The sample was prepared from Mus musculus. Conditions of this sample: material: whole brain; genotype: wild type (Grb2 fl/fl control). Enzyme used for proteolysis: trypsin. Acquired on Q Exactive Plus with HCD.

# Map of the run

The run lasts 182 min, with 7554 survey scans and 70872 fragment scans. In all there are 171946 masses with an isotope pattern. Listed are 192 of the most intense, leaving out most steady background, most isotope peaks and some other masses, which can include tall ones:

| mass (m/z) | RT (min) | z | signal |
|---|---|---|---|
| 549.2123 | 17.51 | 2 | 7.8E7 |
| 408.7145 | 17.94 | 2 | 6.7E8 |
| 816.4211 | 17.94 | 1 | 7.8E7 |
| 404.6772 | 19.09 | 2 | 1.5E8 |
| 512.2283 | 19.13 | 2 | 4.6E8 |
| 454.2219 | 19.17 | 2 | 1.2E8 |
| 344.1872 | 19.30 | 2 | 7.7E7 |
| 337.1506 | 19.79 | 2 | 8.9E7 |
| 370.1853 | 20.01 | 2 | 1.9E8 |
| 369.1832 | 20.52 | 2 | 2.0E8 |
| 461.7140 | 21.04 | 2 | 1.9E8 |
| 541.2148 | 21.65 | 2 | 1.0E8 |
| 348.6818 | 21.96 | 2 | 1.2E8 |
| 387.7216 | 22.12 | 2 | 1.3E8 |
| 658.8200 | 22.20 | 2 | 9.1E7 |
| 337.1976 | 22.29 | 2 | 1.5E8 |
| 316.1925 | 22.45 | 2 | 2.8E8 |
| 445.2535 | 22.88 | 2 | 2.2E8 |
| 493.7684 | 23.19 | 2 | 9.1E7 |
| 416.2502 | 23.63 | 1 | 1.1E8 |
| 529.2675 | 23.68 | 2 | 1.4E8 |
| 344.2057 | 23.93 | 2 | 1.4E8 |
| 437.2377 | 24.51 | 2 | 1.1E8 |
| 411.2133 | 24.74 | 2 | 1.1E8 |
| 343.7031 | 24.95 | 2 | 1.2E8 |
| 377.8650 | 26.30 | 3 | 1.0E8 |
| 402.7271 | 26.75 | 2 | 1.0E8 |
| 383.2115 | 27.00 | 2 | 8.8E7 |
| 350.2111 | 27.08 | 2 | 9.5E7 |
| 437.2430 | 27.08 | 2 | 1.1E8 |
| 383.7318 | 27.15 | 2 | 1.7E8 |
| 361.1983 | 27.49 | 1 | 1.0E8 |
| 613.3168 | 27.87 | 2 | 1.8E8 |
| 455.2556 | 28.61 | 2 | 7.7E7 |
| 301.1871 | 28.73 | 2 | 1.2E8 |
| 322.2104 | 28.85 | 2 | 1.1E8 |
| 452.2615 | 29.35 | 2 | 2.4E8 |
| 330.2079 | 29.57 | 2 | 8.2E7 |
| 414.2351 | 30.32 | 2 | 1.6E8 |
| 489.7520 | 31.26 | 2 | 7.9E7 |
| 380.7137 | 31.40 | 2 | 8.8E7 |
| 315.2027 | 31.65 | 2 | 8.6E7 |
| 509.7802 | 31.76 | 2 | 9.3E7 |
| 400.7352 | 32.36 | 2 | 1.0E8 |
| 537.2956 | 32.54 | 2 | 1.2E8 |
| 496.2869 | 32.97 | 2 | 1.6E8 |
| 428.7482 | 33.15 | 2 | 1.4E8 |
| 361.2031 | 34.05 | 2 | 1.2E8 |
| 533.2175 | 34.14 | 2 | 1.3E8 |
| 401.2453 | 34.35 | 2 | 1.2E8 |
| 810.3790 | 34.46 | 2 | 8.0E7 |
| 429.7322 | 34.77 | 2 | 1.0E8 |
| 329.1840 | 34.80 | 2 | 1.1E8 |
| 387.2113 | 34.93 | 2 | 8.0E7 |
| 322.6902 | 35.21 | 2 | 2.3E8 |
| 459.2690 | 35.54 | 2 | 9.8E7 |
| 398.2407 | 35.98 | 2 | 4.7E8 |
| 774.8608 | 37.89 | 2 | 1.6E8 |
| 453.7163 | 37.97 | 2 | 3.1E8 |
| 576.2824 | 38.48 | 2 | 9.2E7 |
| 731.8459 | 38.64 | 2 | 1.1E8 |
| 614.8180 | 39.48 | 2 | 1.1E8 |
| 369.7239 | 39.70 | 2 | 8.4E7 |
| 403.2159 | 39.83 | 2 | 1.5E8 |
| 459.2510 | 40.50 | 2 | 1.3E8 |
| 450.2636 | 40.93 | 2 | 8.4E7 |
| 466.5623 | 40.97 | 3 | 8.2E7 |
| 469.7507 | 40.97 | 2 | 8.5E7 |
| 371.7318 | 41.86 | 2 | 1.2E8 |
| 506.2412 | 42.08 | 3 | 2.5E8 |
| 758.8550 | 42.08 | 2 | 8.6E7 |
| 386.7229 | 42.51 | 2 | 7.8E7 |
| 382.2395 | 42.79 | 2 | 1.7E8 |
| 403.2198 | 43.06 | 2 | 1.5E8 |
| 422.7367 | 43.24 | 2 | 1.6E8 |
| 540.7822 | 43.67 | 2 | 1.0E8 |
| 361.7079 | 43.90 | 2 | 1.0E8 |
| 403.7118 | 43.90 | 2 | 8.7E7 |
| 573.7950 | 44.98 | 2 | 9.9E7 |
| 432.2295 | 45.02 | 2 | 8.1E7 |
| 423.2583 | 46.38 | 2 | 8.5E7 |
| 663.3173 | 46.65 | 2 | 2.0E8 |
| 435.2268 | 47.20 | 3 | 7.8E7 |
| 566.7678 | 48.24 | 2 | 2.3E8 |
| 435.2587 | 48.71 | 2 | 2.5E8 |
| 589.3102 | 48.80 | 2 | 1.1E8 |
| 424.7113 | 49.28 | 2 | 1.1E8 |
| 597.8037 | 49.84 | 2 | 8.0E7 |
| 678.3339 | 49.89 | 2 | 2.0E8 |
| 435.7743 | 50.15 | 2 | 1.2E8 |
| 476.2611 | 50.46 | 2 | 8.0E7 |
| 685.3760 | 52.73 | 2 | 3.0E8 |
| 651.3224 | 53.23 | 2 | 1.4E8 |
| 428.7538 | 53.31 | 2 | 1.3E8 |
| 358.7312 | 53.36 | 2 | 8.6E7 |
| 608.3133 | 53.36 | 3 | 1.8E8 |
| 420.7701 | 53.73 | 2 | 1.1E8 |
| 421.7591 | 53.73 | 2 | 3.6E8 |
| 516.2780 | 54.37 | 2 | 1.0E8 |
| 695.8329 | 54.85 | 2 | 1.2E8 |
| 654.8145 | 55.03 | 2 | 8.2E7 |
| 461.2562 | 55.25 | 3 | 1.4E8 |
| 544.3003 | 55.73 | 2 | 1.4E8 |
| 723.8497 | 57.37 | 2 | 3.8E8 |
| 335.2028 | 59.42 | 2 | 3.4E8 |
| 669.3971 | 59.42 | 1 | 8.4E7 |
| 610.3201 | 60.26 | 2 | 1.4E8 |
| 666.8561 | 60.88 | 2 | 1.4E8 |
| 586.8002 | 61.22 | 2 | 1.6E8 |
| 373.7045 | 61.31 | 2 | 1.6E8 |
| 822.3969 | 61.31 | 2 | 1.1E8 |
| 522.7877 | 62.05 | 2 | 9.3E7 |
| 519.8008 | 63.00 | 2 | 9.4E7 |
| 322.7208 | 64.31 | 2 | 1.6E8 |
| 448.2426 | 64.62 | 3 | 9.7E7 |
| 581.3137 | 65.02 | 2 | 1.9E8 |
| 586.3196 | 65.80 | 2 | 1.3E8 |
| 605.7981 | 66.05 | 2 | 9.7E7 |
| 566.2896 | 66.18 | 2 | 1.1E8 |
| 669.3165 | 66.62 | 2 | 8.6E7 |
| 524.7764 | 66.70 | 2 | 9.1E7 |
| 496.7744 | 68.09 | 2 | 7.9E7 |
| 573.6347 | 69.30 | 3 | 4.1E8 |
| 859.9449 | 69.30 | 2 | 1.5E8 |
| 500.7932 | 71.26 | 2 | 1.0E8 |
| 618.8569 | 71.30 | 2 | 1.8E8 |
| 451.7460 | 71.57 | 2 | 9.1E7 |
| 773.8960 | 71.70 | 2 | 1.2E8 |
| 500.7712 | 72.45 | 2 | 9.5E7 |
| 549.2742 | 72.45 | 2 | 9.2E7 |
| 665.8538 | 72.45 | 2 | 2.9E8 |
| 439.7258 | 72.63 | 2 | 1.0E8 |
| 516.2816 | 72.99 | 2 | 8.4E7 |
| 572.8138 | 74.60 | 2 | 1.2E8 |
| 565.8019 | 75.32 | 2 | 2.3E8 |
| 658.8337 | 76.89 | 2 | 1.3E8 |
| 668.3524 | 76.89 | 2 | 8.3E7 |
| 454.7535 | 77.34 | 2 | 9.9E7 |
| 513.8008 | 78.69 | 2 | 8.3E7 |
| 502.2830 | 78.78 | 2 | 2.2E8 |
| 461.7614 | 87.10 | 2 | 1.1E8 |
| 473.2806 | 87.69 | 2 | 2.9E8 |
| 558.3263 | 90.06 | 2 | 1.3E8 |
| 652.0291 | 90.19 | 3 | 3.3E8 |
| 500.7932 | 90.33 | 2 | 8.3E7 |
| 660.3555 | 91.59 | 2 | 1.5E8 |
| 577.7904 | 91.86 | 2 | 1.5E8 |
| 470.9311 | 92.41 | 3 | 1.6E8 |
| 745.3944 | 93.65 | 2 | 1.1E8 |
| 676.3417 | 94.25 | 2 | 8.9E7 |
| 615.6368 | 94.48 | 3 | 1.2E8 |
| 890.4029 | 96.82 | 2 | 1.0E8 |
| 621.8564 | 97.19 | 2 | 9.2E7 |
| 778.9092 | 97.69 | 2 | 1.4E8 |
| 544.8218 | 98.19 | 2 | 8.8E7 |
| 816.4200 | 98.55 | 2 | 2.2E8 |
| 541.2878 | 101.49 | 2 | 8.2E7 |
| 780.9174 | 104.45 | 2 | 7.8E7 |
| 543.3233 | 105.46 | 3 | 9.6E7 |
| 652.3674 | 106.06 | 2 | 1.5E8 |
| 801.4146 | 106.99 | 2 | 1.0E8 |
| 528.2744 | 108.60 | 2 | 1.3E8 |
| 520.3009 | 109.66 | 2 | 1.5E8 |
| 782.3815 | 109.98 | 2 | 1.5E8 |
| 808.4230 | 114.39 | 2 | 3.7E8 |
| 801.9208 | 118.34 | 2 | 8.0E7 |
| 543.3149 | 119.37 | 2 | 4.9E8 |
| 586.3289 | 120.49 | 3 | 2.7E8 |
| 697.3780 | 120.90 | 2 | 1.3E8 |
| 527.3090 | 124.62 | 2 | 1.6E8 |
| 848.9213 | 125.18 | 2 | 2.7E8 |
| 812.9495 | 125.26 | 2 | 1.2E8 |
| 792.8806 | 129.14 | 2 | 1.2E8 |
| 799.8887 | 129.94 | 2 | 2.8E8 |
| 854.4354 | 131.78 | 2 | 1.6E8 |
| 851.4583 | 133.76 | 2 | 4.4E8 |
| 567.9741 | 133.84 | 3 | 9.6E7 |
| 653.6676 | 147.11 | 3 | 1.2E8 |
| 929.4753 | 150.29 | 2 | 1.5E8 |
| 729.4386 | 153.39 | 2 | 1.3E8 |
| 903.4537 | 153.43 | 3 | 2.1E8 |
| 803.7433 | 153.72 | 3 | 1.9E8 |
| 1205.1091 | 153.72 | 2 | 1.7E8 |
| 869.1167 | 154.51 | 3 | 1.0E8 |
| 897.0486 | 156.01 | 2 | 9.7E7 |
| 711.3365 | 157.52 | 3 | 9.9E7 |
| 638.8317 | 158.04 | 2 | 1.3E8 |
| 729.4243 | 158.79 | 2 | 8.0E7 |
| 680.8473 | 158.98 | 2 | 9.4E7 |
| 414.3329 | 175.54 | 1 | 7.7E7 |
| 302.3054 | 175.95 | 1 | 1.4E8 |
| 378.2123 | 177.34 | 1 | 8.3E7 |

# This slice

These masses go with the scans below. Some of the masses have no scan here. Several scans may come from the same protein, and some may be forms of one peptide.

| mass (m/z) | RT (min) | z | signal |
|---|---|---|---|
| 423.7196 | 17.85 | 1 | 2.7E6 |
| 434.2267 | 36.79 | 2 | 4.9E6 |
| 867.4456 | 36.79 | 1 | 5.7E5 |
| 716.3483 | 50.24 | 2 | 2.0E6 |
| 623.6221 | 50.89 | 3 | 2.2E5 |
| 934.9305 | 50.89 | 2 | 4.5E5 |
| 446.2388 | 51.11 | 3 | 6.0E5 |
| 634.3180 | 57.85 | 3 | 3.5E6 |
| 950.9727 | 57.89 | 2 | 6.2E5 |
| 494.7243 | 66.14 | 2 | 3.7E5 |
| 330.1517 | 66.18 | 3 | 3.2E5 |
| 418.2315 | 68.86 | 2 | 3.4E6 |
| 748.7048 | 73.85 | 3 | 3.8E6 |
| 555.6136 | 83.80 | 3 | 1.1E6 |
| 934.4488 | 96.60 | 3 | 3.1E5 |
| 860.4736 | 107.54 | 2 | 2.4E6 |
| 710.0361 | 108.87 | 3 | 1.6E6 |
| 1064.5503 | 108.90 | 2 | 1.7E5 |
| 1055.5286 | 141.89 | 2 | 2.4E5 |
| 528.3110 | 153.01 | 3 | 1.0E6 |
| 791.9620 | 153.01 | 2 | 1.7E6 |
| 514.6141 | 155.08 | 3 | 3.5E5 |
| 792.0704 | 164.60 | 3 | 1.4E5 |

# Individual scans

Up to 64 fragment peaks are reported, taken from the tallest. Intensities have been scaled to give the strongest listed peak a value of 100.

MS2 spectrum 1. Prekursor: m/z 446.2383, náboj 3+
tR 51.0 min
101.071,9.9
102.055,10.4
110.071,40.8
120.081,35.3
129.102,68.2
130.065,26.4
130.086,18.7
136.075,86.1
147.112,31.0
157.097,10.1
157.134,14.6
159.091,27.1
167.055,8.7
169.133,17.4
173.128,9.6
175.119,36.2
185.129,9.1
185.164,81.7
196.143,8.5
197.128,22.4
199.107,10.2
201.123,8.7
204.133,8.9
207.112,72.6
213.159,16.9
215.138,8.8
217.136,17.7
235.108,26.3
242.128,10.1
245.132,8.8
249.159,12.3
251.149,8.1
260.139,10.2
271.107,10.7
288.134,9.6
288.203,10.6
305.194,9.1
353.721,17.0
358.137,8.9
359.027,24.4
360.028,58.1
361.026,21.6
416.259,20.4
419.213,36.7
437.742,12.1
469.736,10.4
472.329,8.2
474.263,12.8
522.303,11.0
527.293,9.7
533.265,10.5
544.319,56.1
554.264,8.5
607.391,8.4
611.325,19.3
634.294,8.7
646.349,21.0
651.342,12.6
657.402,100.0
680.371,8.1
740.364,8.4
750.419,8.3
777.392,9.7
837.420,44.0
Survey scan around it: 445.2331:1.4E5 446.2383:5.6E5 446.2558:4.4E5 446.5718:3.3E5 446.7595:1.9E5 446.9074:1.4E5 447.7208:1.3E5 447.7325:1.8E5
Assigned peaks: 101.071 -> immonium Q, 102.055 -> immonium E, 110.071 -> immonium H, 129.102 -> y1-H2O, 130.086 -> y1-NH3, 147.112 -> y1, 159.091 -> immonium W, 185.164 -> a2, 204.133 -> y2, 213.159 -> b2, 419.213 -> y8²⁺, 469.736 -> y9²⁺, 474.263 -> y5, 554.264 -> y10-NH3²⁺, 611.325 -> y6, 634.294 -> internal PEHAQA, 740.364 -> y7, 837.420 -> y8
ID: LVWTPEHAQAGK
Match probability: 99%
Protein: Trafficking protein particle complex subunit 14 (Trappc14, Q3UTZ3)

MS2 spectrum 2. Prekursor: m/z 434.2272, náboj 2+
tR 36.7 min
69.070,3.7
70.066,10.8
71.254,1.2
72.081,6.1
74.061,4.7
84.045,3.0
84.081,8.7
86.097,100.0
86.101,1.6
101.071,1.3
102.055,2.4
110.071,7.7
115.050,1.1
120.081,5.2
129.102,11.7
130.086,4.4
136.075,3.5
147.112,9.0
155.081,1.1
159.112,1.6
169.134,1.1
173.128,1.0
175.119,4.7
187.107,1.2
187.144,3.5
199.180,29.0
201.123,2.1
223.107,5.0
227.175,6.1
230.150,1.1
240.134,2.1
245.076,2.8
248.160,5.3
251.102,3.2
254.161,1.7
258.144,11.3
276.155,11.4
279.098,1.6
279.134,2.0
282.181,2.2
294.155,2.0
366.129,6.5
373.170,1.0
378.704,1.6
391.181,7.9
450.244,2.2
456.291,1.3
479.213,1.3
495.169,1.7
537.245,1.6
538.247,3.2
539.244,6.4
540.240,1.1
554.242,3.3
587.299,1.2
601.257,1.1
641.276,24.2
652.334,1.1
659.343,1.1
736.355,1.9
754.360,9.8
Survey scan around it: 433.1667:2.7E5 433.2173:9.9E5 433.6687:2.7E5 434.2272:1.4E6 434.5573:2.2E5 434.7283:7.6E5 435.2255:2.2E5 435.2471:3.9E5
Assigned peaks: 84.045 -> immonium E-H2O, 84.081 -> immonium K-NH3, 86.097 -> immonium L/I, 102.055 -> immonium E, 129.102 -> y1-H2O, 130.086 -> y1-NH3, 136.075 -> immonium Y, 147.112 -> y1, 173.128 -> internal LS-CO, 199.180 -> a2, 201.123 -> internal LS, 223.107 -> internal SY-CO, 227.175 -> b2, 245.076 -> internal DE, 251.102 -> internal SY, 258.144 -> y2-H2O, 276.155 -> y2, 279.098 -> internal YD, 366.129 -> internal SYD, 373.170 -> y3-H2O, 391.181 -> y3, 479.213 -> internal LSYD, 495.169 -> internal SYDE, 554.242 -> y4, 641.276 -> y5, 736.355 -> y6-H2O, 754.360 -> y6
ID: ILSYDEK
Match probability: 99%
Protein: A-type potassium channel modulatory protein DPP6 (Dpp6, Q9Z218)

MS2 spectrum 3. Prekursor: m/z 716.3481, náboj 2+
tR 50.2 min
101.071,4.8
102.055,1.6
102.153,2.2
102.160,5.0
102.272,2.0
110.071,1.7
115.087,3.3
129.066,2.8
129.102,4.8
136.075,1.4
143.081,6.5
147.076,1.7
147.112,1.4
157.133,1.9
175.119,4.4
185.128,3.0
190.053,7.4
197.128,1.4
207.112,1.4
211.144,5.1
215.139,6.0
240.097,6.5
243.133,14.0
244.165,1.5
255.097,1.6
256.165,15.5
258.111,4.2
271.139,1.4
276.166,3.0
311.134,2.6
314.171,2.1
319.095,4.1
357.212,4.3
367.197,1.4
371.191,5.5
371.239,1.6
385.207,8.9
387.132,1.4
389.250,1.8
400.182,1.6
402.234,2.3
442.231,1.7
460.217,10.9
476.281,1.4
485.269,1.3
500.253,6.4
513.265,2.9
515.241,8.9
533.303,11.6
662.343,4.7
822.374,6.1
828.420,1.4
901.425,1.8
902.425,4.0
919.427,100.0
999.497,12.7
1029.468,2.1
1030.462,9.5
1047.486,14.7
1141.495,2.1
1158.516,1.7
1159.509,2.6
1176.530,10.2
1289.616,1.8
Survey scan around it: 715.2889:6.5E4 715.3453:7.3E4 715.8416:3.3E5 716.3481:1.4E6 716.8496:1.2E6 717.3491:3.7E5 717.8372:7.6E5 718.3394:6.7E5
Assigned peaks: 101.071 -> immonium Q, 102.055 -> immonium E, 115.087 -> a2, 143.081 -> b2, 157.133 -> internal AL-CO, 175.119 -> y1, 185.128 -> internal AL, 197.128 -> internal LT-H2O, 215.139 -> internal LT, 243.133 -> internal LE, 256.165 -> b3, 276.166 -> y2, 314.171 -> internal ALE, 357.212 -> a4, 367.197 -> b4-H2O, 371.191 -> internal LEQ, 371.239 -> y3-H2O, 385.207 -> b4, 387.132 -> internal PC(+57.02)E, 389.250 -> y3, 442.231 -> internal ALEQ, 460.217 -> y8²⁺, 476.281 -> y4, 485.269 -> a5, 513.265 -> b5, 515.241 -> y9-H2O²⁺, 533.303 -> y5, 662.343 -> y6, 822.374 -> y7, 901.425 -> y8-H2O, 919.427 -> y8, 1029.468 -> y9-H2O, 1030.462 -> y9-NH3, 1047.486 -> y9, 1158.516 -> y10-H2O, 1159.509 -> y10-NH3, 1176.530 -> y10, 1289.616 -> y11
ID: AALEQPC(+57.02)EGSLTR
Match probability: 99%
Protein: Complexin-2 (Cplx2, P84086)

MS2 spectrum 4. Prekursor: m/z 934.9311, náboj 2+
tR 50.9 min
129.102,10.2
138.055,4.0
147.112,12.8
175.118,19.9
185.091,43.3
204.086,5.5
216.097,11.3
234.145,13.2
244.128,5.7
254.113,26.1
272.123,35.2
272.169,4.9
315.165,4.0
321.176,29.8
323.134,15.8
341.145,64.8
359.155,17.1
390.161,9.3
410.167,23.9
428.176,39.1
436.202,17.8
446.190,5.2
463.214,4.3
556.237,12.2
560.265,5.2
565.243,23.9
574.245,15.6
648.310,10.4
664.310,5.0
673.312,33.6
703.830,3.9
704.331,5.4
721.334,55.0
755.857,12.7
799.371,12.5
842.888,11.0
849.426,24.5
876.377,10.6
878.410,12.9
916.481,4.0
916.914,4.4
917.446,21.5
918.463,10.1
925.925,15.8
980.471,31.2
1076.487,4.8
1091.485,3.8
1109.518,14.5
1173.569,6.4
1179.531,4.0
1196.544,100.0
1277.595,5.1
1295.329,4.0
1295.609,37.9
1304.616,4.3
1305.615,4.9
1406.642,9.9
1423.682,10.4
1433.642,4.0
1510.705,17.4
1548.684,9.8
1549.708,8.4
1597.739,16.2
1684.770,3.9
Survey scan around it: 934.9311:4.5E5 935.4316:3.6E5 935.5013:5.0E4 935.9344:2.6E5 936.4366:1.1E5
Assigned peaks: 129.102 -> y1-H2O, 147.112 -> y1, 185.091 -> b2, 216.097 -> internal SQ, 234.145 -> y2, 244.128 -> a3, 254.113 -> b3-H2O, 272.123 -> b3, 315.165 -> internal SQV, 321.176 -> y3, 341.145 -> b4-H2O, 359.155 -> b4, 390.161 -> internal SSSQ, 428.176 -> b5-H2O, 436.202 -> y4, 446.190 -> b5, 556.237 -> b6-H2O, 565.243 -> y5, 574.245 -> b6, 648.310 -> y12²⁺, 664.310 -> y6, 673.312 -> b7, 703.830 -> y13-NH3²⁺, 704.331 -> y13-NH3²⁺ M+1, 721.334 -> y7, 755.857 -> y14²⁺, 799.371 -> y15²⁺, 842.888 -> y16²⁺, 849.426 -> y8, 878.410 -> y17²⁺, 925.925 -> prec-H2O²⁺, 980.471 -> y9, 1109.518 -> y10, 1179.531 -> y11-NH3, 1196.544 -> y11, 1277.595 -> y12-H2O, 1295.609 -> y12, 1304.616 -> b13, 1305.615 -> b13 M+1, 1406.642 -> y13-NH3, 1423.682 -> y13, 1433.642 -> b14, 1510.705 -> y14, 1548.684 -> b15, 1597.739 -> y15, 1684.770 -> y16
ID: (+42.01)-AASSSQVSEMKGVEDSSK
Match probability: 99%
Protein: Proline-rich transmembrane protein 2 (Prrt2, E9PUL5)

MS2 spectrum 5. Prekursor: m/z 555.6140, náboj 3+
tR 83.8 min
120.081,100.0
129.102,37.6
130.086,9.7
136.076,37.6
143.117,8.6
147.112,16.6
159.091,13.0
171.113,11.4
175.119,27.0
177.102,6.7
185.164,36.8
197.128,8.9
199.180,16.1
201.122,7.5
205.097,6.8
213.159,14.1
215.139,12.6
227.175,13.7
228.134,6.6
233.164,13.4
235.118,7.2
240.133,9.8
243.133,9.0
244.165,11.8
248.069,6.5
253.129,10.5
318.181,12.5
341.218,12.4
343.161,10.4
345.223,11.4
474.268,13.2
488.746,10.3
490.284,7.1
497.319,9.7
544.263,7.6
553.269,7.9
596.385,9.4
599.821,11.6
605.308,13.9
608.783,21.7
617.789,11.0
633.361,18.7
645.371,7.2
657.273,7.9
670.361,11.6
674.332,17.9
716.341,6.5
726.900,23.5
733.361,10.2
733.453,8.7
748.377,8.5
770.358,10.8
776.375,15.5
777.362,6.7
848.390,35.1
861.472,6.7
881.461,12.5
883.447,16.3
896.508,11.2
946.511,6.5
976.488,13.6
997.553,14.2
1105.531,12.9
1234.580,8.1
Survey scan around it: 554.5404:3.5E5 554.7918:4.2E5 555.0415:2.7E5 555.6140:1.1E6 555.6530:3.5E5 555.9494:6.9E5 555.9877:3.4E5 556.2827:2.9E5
Assigned peaks: 120.081 -> immonium F, 143.117 -> a2, 171.113 -> b2, 175.119 -> y1, 177.102 -> internal GF-CO, 205.097 -> internal GF, 215.139 -> internal LE-CO, 243.133 -> internal LE, 318.181 -> b3, 345.223 -> y3, 474.268 -> y4, 488.746 -> y8²⁺, 544.263 -> y9-H2O²⁺, 553.269 -> y9²⁺, 605.308 -> y5, 608.783 -> y10-H2O²⁺, 617.789 -> y10²⁺, 674.332 -> y11²⁺, 716.341 -> y6-NH3, 733.361 -> y6, 776.375 -> y13²⁺, 848.390 -> y7, 976.488 -> y8, 1105.531 -> y9, 1234.580 -> y10
ID: LGFLEEKDQMEAVR
Match probability: 99%
Protein: A-type potassium channel modulatory protein DPP6 (Dpp6, Q9Z218)

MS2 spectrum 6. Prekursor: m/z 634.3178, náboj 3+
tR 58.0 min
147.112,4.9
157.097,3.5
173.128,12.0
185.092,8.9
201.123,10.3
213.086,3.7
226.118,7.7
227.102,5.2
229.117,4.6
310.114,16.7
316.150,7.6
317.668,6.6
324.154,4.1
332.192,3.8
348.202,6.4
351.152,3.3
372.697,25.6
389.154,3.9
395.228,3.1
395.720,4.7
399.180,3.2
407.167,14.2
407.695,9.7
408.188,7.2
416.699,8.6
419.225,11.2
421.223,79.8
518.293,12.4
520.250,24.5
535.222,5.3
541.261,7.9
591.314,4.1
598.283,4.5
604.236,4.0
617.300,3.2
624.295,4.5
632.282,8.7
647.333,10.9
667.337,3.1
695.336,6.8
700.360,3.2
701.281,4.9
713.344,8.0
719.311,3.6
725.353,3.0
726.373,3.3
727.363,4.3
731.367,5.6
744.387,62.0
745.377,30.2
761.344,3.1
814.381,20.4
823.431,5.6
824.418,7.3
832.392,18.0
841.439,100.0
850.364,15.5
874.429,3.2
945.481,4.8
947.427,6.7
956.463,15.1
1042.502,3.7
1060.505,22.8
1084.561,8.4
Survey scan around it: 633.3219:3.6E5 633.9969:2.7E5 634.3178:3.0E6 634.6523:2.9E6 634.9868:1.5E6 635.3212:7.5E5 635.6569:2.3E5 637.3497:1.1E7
Assigned peaks: 147.112 -> y1, 185.092 -> internal DP-CO, 201.123 -> y2-NH3, 213.086 -> internal DP, 226.118 -> internal PQ, 227.102 -> internal PE, 229.117 -> internal LD, 310.114 -> internal HGD, 316.150 -> internal SLD, 324.154 -> internal PPE, 332.192 -> y3, 348.202 -> b3, 372.697 -> y7²⁺, 407.167 -> internal PHGD, 407.695 -> b8-H2O²⁺, 408.188 -> b8-NH3²⁺, 416.699 -> b8²⁺, 419.225 -> y4, 421.223 -> y8²⁺, 518.293 -> y5, 520.250 -> b5, 541.261 -> internal PQSLD, 598.283 -> internal PEVSNA, 617.300 -> b6, 624.295 -> internal PPEVSN, 632.282 -> internal PHGDPQ, 647.333 -> y6, 726.373 -> y7-H2O, 744.387 -> y7, 814.381 -> b8-H2O, 823.431 -> y8-H2O, 824.418 -> y8-NH3, 832.392 -> b8, 841.439 -> y8, 945.481 -> b9, 956.463 -> y9, 1042.502 -> b10-H2O, 1060.505 -> b10
ID: IPHGDPQSLDPPEVSNAK
Match probability: 99%
Protein: A-type potassium channel modulatory protein DPP6 (Dpp6, Q9Z218)

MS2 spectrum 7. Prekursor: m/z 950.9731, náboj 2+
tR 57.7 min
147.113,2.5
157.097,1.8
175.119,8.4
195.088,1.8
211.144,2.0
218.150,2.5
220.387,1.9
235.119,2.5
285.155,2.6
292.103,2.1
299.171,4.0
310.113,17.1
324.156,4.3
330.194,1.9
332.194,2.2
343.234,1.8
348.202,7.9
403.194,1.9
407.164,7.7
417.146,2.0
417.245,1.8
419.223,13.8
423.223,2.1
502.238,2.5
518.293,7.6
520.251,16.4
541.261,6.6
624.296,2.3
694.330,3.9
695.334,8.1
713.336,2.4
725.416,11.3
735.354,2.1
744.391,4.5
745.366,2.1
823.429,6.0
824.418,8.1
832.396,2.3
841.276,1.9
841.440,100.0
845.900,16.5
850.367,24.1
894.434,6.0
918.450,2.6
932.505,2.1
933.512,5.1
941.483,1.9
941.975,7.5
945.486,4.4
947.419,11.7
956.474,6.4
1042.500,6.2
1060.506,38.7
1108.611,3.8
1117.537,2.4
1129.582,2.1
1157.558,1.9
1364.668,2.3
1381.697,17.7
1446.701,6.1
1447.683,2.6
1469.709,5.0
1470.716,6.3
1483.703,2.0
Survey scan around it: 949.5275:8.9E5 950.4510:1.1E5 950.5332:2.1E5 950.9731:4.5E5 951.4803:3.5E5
The same neutral mass as scan 6, in a different charge state and at about the same time. Shared peaks include that scan's b10, y1, y3, y4, y5, y7, y8 and y9.
Assigned peaks: 147.113 -> y1, 195.088 -> internal HG, 211.144 -> b2, 218.150 -> y2, 235.119 -> internal PH, 310.113 -> internal HGD, 324.156 -> internal PPE, 330.194 -> b3-H2O, 332.194 -> y3, 348.202 -> b3, 419.223 -> y4, 423.223 -> internal LDPP, 502.238 -> b5-H2O, 518.293 -> y5, 520.251 -> b5, 541.261 -> internal PQSLD, 624.296 -> internal PPEVSN, 744.391 -> y7, 745.366 -> b7, 823.429 -> y8-H2O, 824.418 -> y8-NH3, 832.396 -> b8, 841.440 -> y8, 845.900 -> y16²⁺, 894.434 -> y17²⁺, 941.975 -> prec-H2O²⁺, 945.486 -> b9, 956.474 -> y9, 1042.500 -> b10-H2O, 1060.506 -> b10, 1157.558 -> b11, 1364.668 -> y13-NH3, 1381.697 -> y13
ID: IPHGDPQSLDPPEVSNAK
Match probability: 99%
Protein: A-type potassium channel modulatory protein DPP6 (Dpp6, Q9Z218)

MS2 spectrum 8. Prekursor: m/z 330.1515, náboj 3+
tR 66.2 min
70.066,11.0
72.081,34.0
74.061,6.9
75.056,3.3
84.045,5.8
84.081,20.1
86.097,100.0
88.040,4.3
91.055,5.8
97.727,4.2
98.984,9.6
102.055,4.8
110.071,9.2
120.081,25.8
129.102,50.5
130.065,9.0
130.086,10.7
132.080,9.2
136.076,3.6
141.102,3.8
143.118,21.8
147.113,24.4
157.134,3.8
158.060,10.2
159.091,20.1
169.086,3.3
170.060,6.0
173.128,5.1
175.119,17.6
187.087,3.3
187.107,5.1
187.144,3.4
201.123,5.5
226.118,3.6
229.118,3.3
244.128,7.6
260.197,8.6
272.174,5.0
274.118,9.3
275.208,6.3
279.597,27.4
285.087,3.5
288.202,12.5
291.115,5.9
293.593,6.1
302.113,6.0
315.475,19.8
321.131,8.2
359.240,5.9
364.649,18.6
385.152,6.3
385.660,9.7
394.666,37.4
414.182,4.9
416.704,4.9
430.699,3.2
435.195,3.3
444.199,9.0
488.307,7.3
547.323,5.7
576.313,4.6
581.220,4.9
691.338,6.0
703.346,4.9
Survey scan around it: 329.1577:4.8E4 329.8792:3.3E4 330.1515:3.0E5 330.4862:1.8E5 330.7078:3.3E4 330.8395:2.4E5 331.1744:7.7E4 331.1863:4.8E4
Assigned peaks: 72.081 -> immonium V, 74.061 -> a1, 86.097 -> immonium L/I, 88.040 -> immonium D, 120.081 -> immonium F, 173.128 -> a2, 175.119 -> y1, 201.123 -> b2, 288.202 -> y2, 321.131 -> y5²⁺, 359.240 -> y3, 385.660 -> y6-H2O²⁺, 394.666 -> y6²⁺, 435.195 -> y7-H2O²⁺, 444.199 -> y7²⁺
ID: TVFDEAIR with a calcium ion in place of two protons (+37.947 Da) (unlocalised)
Match probability: 90%
Protein: Ras-related C3 botulinum toxin substrate 1 (Rac1, P63001) (or a close relative)

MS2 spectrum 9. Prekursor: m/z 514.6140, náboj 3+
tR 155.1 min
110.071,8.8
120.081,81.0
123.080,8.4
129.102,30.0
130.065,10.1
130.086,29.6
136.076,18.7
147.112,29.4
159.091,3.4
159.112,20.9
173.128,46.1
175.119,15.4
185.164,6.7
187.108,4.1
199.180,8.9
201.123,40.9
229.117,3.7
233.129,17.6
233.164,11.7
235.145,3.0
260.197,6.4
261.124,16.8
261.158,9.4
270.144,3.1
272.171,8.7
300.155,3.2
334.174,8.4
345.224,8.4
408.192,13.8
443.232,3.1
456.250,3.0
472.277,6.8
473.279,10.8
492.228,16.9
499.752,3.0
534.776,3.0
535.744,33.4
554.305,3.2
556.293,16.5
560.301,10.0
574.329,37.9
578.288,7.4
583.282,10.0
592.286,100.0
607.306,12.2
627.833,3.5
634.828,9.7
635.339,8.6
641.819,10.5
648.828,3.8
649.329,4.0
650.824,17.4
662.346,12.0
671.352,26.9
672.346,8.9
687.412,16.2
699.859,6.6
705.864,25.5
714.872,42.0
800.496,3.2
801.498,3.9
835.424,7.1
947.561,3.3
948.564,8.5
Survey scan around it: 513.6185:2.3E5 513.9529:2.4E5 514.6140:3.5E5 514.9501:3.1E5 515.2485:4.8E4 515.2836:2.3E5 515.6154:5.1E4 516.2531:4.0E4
Assigned peaks: 120.081 -> immonium F, 129.102 -> y1-H2O, 130.086 -> y1-NH3, 147.112 -> y1, 173.128 -> a2, 201.123 -> b2, 270.144 -> b3-H2O, 554.305 -> y11²⁺, 627.833 -> y12²⁺, 662.346 -> y13-H2O²⁺, 671.352 -> y13²⁺, 705.864 -> y14-H2O²⁺, 714.872 -> y14²⁺
ID: LSSFIGAIAIGDLVK + a calcium ion in place of two protons (+37.947 Da) (site open)
Match probability: 25%
Alternative assignments: SLDRETKDTHVLK (confidence 5%)
Protein: T-complex protein 1 subunit beta (Cct2, P80314), if the peptide is right

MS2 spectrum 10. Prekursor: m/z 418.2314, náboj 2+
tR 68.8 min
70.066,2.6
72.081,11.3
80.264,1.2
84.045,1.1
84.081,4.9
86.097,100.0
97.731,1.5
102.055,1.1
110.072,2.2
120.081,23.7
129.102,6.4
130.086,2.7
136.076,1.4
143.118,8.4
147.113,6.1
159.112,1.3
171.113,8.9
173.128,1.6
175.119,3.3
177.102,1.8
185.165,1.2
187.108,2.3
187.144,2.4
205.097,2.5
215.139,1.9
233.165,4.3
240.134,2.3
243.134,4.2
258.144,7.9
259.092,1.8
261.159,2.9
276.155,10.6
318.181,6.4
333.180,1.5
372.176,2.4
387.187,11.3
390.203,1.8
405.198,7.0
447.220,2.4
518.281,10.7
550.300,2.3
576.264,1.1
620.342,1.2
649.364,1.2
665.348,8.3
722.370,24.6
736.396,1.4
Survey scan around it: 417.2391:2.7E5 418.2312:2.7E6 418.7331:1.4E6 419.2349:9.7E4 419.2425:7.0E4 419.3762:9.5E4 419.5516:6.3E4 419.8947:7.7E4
Compared with scan 5, this peptide measures about 829.37 Da lighter. The peaks in common include that scan's b2 and b3. Moved by the same mass: that scan's y8 to 147.113 (y1 here), y9 to 276.155 (y2 here), y10 to 405.198 (y3 here).
Assigned peaks: 84.045 -> immonium E-H2O, 84.081 -> immonium K-NH3, 86.097 -> immonium L/I, 102.055 -> immonium E, 120.081 -> immonium F, 129.102 -> y1-H2O, 130.086 -> y1-NH3, 143.118 -> a2, 147.113 -> y1, 171.113 -> b2, 177.102 -> internal GF-CO, 205.097 -> internal GF, 215.139 -> internal LE-CO, 233.165 -> internal FL-CO, 243.134 -> internal LE, 258.144 -> y2-H2O, 259.092 -> internal EE, 261.159 -> internal FL, 276.155 -> y2, 318.181 -> b3, 333.180 -> y5²⁺, 372.176 -> internal LEE, 387.187 -> y3-H2O, 390.203 -> internal FLE, 405.198 -> y3, 447.220 -> internal GFLE, 518.281 -> y4, 665.348 -> y5, 722.370 -> y6
ID: LGFLEEK
Match probability: 99%
Protein: A-type potassium channel modulatory protein DPP6 (Dpp6, Q9Z218)

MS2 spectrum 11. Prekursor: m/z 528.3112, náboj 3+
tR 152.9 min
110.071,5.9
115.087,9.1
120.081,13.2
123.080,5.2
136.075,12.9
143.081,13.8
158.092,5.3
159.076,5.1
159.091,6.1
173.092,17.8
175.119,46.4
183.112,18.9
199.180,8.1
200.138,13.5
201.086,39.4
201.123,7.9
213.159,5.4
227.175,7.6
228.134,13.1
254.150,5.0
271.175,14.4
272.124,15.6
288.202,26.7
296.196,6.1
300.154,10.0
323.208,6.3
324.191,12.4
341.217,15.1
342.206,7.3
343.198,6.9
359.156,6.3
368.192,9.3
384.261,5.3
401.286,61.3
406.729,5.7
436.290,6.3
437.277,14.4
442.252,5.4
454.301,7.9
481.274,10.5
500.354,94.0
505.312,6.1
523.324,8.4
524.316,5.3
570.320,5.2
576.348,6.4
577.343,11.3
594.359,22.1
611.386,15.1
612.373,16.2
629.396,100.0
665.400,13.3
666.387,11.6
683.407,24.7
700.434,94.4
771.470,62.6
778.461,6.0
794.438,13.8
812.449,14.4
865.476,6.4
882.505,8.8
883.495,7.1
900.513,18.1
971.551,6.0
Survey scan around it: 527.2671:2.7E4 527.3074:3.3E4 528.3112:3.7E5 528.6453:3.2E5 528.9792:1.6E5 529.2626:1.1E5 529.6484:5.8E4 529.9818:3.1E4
Assigned peaks: 115.087 -> internal AA-CO, 143.081 -> internal AA, 158.092 -> y1-NH3, 159.076 -> internal SA, 173.092 -> internal AE-CO, 175.119 -> y1, 183.112 -> internal LS-H2O, 199.180 -> internal LL-CO, 200.138 -> a2, 201.086 -> internal AE, 201.123 -> internal LS, 213.159 -> internal VL, 227.175 -> internal LL, 228.134 -> b2, 271.175 -> y2-NH3, 272.124 -> internal AAE, 288.202 -> y2, 300.154 -> internal AEV, 323.208 -> b3-H2O, 324.191 -> b3-NH3, 341.217 -> b3, 342.206 -> y6-NH3²⁺, 343.198 -> internal LSAA, 359.156 -> internal SAAE, 384.261 -> y3-NH3, 401.286 -> y3, 436.290 -> b4-H2O, 437.277 -> b4-NH3, 454.301 -> b4, 500.354 -> y4, 523.324 -> b5-H2O, 594.359 -> b6-H2O, 611.386 -> y5-H2O, 612.373 -> b6, 629.396 -> y5, 665.400 -> b7-H2O, 666.387 -> b7-NH3, 683.407 -> b7, 700.434 -> y6, 771.470 -> y7, 794.438 -> b8-H2O, 812.449 -> b8, 865.476 -> b9-H2O, 882.505 -> y8-H2O, 900.513 -> y8, 971.551 -> y9
ID: QVLLSAAEAAEVILR
Match probability: 99%
Protein: T-complex protein 1 subunit beta (Cct2, P80314)

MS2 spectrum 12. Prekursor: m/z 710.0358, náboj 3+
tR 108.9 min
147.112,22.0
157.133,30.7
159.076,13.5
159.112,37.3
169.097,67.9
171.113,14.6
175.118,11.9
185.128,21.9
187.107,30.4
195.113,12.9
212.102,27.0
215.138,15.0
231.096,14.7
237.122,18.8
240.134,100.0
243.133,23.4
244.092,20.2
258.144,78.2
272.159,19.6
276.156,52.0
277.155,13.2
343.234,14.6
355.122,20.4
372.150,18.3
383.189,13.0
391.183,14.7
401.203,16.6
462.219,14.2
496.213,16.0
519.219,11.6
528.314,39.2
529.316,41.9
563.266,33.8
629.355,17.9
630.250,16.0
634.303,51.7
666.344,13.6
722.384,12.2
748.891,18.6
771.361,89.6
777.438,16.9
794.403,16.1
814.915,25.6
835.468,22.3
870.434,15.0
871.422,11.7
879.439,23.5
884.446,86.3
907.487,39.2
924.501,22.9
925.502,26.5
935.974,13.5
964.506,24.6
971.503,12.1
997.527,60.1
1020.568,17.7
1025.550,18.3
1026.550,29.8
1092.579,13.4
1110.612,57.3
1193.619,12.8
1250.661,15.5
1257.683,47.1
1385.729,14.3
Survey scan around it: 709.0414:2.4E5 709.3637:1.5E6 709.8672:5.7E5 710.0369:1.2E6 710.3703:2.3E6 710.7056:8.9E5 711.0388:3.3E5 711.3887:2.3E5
Assigned peaks: 147.112 -> y1, 157.133 -> internal AL-CO, 159.076 -> internal SA, 159.112 -> a2, 169.097 -> b2-H2O, 185.128 -> internal AL, 187.107 -> b2, 215.138 -> internal LE-CO, 240.134 -> b3-H2O, 243.133 -> internal LE, 244.092 -> internal DQ, 258.144 -> b3, 272.159 -> internal SAL, 276.156 -> y2, 372.150 -> internal DQQ, 391.183 -> y3, 401.203 -> internal SALE, 462.219 -> y4, 519.219 -> internal DQQF, 563.266 -> y5, 634.303 -> y6, 748.891 -> y13-NH3²⁺, 771.361 -> y7, 814.915 -> y14²⁺, 870.434 -> y15-H2O²⁺, 871.422 -> b8, 879.439 -> y15²⁺, 884.446 -> y8, 935.974 -> y16²⁺, 971.503 -> y17²⁺, 997.527 -> y9, 1110.612 -> y10, 1257.683 -> y11, 1385.729 -> y12
ID: VSALEDQQFLIIHATADEK
Match probability: 99%
Protein: A-type potassium channel modulatory protein DPP6 (Dpp6, Q9Z218)

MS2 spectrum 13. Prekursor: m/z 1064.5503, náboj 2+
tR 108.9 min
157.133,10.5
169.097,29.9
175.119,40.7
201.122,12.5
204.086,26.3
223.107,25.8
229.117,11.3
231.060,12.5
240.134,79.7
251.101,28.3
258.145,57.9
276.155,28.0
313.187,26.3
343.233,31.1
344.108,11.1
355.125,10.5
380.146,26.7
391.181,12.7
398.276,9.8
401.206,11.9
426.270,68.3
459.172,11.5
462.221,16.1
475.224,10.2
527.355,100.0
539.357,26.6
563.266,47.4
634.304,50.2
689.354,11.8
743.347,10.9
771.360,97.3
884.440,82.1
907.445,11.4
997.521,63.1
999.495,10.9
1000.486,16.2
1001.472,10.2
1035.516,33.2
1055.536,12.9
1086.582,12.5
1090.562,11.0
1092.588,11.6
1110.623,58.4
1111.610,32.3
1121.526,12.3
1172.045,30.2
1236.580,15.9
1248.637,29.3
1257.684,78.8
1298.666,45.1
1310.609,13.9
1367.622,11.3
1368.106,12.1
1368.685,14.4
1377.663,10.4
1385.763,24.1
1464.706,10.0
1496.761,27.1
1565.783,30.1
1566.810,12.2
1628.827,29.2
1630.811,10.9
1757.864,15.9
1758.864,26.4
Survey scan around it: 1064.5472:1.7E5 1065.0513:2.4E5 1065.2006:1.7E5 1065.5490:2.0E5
Same neutral mass as scan 12, in a different charge state and at about the same time. Recurring here: that scan's y4, y5, y6, y7, y8, y9, y10 and y11.
Assigned peaks: 169.097 -> b2-H2O, 240.134 -> b3-H2O, 258.145 -> b3, 276.155 -> y2, 391.181 -> y3, 401.206 -> internal SALE, 462.221 -> y4, 563.266 -> y5, 634.304 -> y6, 743.347 -> b7, 771.360 -> y7, 884.440 -> y8, 997.521 -> y9, 1000.486 -> b9-H2O, 1055.536 -> prec-H2O²⁺, 1092.588 -> y10-H2O, 1110.623 -> y10, 1257.684 -> y11, 1496.761 -> y13-NH3, 1628.827 -> y14, 1757.864 -> y15, 1758.864 -> y15 M+1
ID: VSALEDQQFLIIHATADEK
Match probability: 99%
Protein: A-type potassium channel modulatory protein DPP6 (Dpp6, Q9Z218)

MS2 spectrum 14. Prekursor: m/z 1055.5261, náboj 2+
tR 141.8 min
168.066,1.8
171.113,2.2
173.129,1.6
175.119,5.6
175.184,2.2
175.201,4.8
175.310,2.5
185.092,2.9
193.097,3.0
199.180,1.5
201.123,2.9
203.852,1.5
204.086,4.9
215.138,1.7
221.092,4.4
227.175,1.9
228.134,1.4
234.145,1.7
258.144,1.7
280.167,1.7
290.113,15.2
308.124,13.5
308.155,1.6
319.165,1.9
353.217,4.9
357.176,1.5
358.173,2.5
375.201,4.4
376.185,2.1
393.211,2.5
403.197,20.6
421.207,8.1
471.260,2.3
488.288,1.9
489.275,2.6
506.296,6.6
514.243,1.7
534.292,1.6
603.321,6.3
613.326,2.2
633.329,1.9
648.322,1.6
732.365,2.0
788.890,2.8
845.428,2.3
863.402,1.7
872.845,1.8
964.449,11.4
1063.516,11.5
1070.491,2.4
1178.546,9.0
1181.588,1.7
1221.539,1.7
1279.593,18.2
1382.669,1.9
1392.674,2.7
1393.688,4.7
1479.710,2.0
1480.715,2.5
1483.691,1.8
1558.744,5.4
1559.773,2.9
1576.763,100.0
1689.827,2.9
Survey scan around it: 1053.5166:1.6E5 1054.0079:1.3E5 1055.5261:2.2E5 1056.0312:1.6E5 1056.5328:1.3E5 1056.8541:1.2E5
Assigned peaks: 173.129 -> internal SL-CO, 175.119 -> y1, 185.092 -> internal PS, 193.097 -> a2, 199.180 -> internal LL-CO, 201.123 -> internal SL, 215.138 -> internal IT, 221.092 -> b2, 227.175 -> internal LL, 228.134 -> internal NL, 290.113 -> b3-H2O, 308.124 -> b3, 393.211 -> a4, 403.197 -> b4-H2O, 421.207 -> b4, 489.275 -> y4, 506.296 -> a5, 534.292 -> b5, 603.321 -> y5, 732.365 -> y6, 788.890 -> y14²⁺, 845.428 -> y15²⁺, 863.402 -> y7, 964.449 -> y8, 1063.516 -> y9, 1178.546 -> y10, 1279.593 -> y11, 1392.674 -> y12, 1479.710 -> y13, 1480.715 -> y13 M+1, 1558.744 -> y14-H2O, 1576.763 -> y14
ID: GYSLLPSITDVTMENNLSR
Match probability: 99%
Protein: Huntingtin (Htt, P42859)

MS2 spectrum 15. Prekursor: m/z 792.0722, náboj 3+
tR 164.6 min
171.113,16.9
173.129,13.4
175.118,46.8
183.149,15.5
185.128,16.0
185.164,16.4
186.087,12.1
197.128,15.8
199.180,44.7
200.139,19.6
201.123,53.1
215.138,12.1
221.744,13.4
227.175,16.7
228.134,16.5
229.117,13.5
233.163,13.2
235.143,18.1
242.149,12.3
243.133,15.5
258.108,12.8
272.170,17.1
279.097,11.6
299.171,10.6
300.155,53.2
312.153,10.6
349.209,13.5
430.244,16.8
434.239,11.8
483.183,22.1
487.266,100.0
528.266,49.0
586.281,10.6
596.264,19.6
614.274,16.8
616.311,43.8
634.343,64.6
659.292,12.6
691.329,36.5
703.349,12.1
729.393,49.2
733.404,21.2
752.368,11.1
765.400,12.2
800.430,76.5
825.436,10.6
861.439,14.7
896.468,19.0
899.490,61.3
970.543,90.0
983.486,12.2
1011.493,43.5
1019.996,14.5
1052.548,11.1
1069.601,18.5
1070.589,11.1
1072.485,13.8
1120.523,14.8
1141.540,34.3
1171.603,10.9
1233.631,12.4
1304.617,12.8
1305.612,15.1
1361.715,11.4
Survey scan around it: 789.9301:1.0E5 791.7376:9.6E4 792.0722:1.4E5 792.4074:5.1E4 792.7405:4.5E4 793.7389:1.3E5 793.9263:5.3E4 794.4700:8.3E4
Assigned peaks: 242.149 -> internal AVA, 299.171 -> internal QGL, 300.155 -> internal LEG, 430.244 -> y3, 483.183 -> b5-H2O, 487.266 -> y4, 528.266 -> internal PSTLE, 586.281 -> a6, 596.264 -> b6-H2O, 614.274 -> b6, 616.311 -> y5, 691.329 -> internal PSTLEY, 729.393 -> y6, 800.430 -> y7, 899.490 -> y8, 970.543 -> y9, 1069.601 -> y10, 1141.540 -> b11, 1304.617 -> b12, 1305.612 -> b12 M+1, 1361.715 -> y12
ID: EEGQGLPSTLEYVAVALEGPWK at M+1
Match probability: 99%
Protein: NAC-alpha domain-containing protein 1 (Nacad, Q5SWP3)

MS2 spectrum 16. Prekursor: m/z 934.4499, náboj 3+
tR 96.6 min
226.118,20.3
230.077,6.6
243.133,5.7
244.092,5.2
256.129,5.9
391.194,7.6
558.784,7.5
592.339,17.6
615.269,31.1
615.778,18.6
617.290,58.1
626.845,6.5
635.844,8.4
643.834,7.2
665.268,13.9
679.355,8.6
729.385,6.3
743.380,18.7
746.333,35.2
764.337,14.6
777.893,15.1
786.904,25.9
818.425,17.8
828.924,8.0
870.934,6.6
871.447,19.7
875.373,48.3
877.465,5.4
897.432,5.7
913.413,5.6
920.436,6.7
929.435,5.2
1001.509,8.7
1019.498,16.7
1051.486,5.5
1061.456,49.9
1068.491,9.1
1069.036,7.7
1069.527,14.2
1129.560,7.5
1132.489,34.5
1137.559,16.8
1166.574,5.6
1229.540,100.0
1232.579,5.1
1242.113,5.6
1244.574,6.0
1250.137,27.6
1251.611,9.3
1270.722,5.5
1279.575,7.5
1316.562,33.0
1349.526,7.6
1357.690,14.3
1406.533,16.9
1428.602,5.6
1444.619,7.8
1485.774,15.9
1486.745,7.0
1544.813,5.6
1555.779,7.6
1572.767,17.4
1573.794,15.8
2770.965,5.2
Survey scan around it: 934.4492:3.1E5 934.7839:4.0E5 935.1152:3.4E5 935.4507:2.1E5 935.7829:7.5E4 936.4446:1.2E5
Assigned peaks: 226.118 -> internal PQ, 256.129 -> internal SPA, 391.194 -> y3, 558.784 -> b9²⁺, 615.269 -> y10²⁺, 617.290 -> y5, 643.834 -> b11²⁺, 665.268 -> b5, 679.355 -> b12²⁺, 743.380 -> b13²⁺, 746.333 -> y6, 764.337 -> b6, 777.893 -> b14-H2O²⁺, 786.904 -> b14²⁺, 870.934 -> b16²⁺, 875.373 -> y7, 920.436 -> b7, 1019.498 -> y18²⁺, 1061.456 -> y8, 1069.036 -> y19²⁺, 1132.489 -> y9, 1137.559 -> y20²⁺, 1229.540 -> y10, 1250.137 -> y22²⁺, 1316.562 -> y11, 1357.690 -> b12, 1444.619 -> y12, 1485.774 -> b13, 1555.779 -> b14-NH3, 1572.767 -> b14
ID: (+42.01)-MEPQHVRPVLGAQSPAWEEPESER
Match probability: 99%
Protein: Diacylglycerol kinase (Dgkh, A0A2I3BQ48)

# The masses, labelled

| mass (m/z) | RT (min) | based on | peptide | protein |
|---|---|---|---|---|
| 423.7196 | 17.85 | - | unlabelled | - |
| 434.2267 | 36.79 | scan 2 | ILSYDEK | Dpp6 |
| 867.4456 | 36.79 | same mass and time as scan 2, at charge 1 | ILSYDEK | Dpp6 |
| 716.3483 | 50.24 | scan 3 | AALEQPC(+57.02)EGSLTR | Cplx2 |
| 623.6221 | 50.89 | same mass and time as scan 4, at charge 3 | (+42.01)-AASSSQVSEMKGVEDSSK | Prrt2 |
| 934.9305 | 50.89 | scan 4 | (+42.01)-AASSSQVSEMKGVEDSSK | Prrt2 |
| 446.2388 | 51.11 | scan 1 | LVWTPEHAQAGK | Trappc14 |
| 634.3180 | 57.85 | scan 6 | IPHGDPQSLDPPEVSNAK | Dpp6 |
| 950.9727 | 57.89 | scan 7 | IPHGDPQSLDPPEVSNAK | Dpp6 |
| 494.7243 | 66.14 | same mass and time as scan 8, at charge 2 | TVFDEAIR plus a calcium ion in place of two protons (+37.947 Da), site not determined | Rac1 (or a close relative) |
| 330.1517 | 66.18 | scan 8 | TVFDEAIR with a calcium ion in place of two protons (+37.947 Da) (unlocalised) | Rac1 (or a close relative) |
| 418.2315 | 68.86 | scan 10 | LGFLEEK | Dpp6 |
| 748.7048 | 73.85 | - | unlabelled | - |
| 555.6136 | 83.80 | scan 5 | LGFLEEKDQMEAVR | Dpp6 |
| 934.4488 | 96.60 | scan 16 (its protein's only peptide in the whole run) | (+42.01)-MEPQHVRPVLGAQSPAWEEPESER | Dgkh (rests on one peptide) |
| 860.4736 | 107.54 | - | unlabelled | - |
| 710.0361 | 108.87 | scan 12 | VSALEDQQFLIIHATADEK | Dpp6 |
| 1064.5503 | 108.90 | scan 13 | VSALEDQQFLIIHATADEK | Dpp6 |
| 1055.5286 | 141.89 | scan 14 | GYSLLPSITDVTMENNLSR | Htt |
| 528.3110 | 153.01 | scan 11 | QVLLSAAEAAEVILR | Cct2 |
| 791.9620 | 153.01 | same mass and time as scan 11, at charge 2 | QVLLSAAEAAEVILR | Cct2 |
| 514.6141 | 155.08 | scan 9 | LSSFIGAIAIGDLVK plus a calcium ion in place of two protons (+37.947 Da), site not determined (only a guess) | Cct2, if the peptide is right |
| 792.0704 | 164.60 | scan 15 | EEGQGLPSTLEYVAVALEGPWK at M+1 | Nacad |

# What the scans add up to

- Scans 2, 5, 6, 7, 10, 12 and 13: 5 peptides of A-type potassium channel modulatory protein DPP6 (Dpp6, Q9Z218). These scans cover residues 163-180, 429-435, 619-632 and 715-733 of its 804 residues.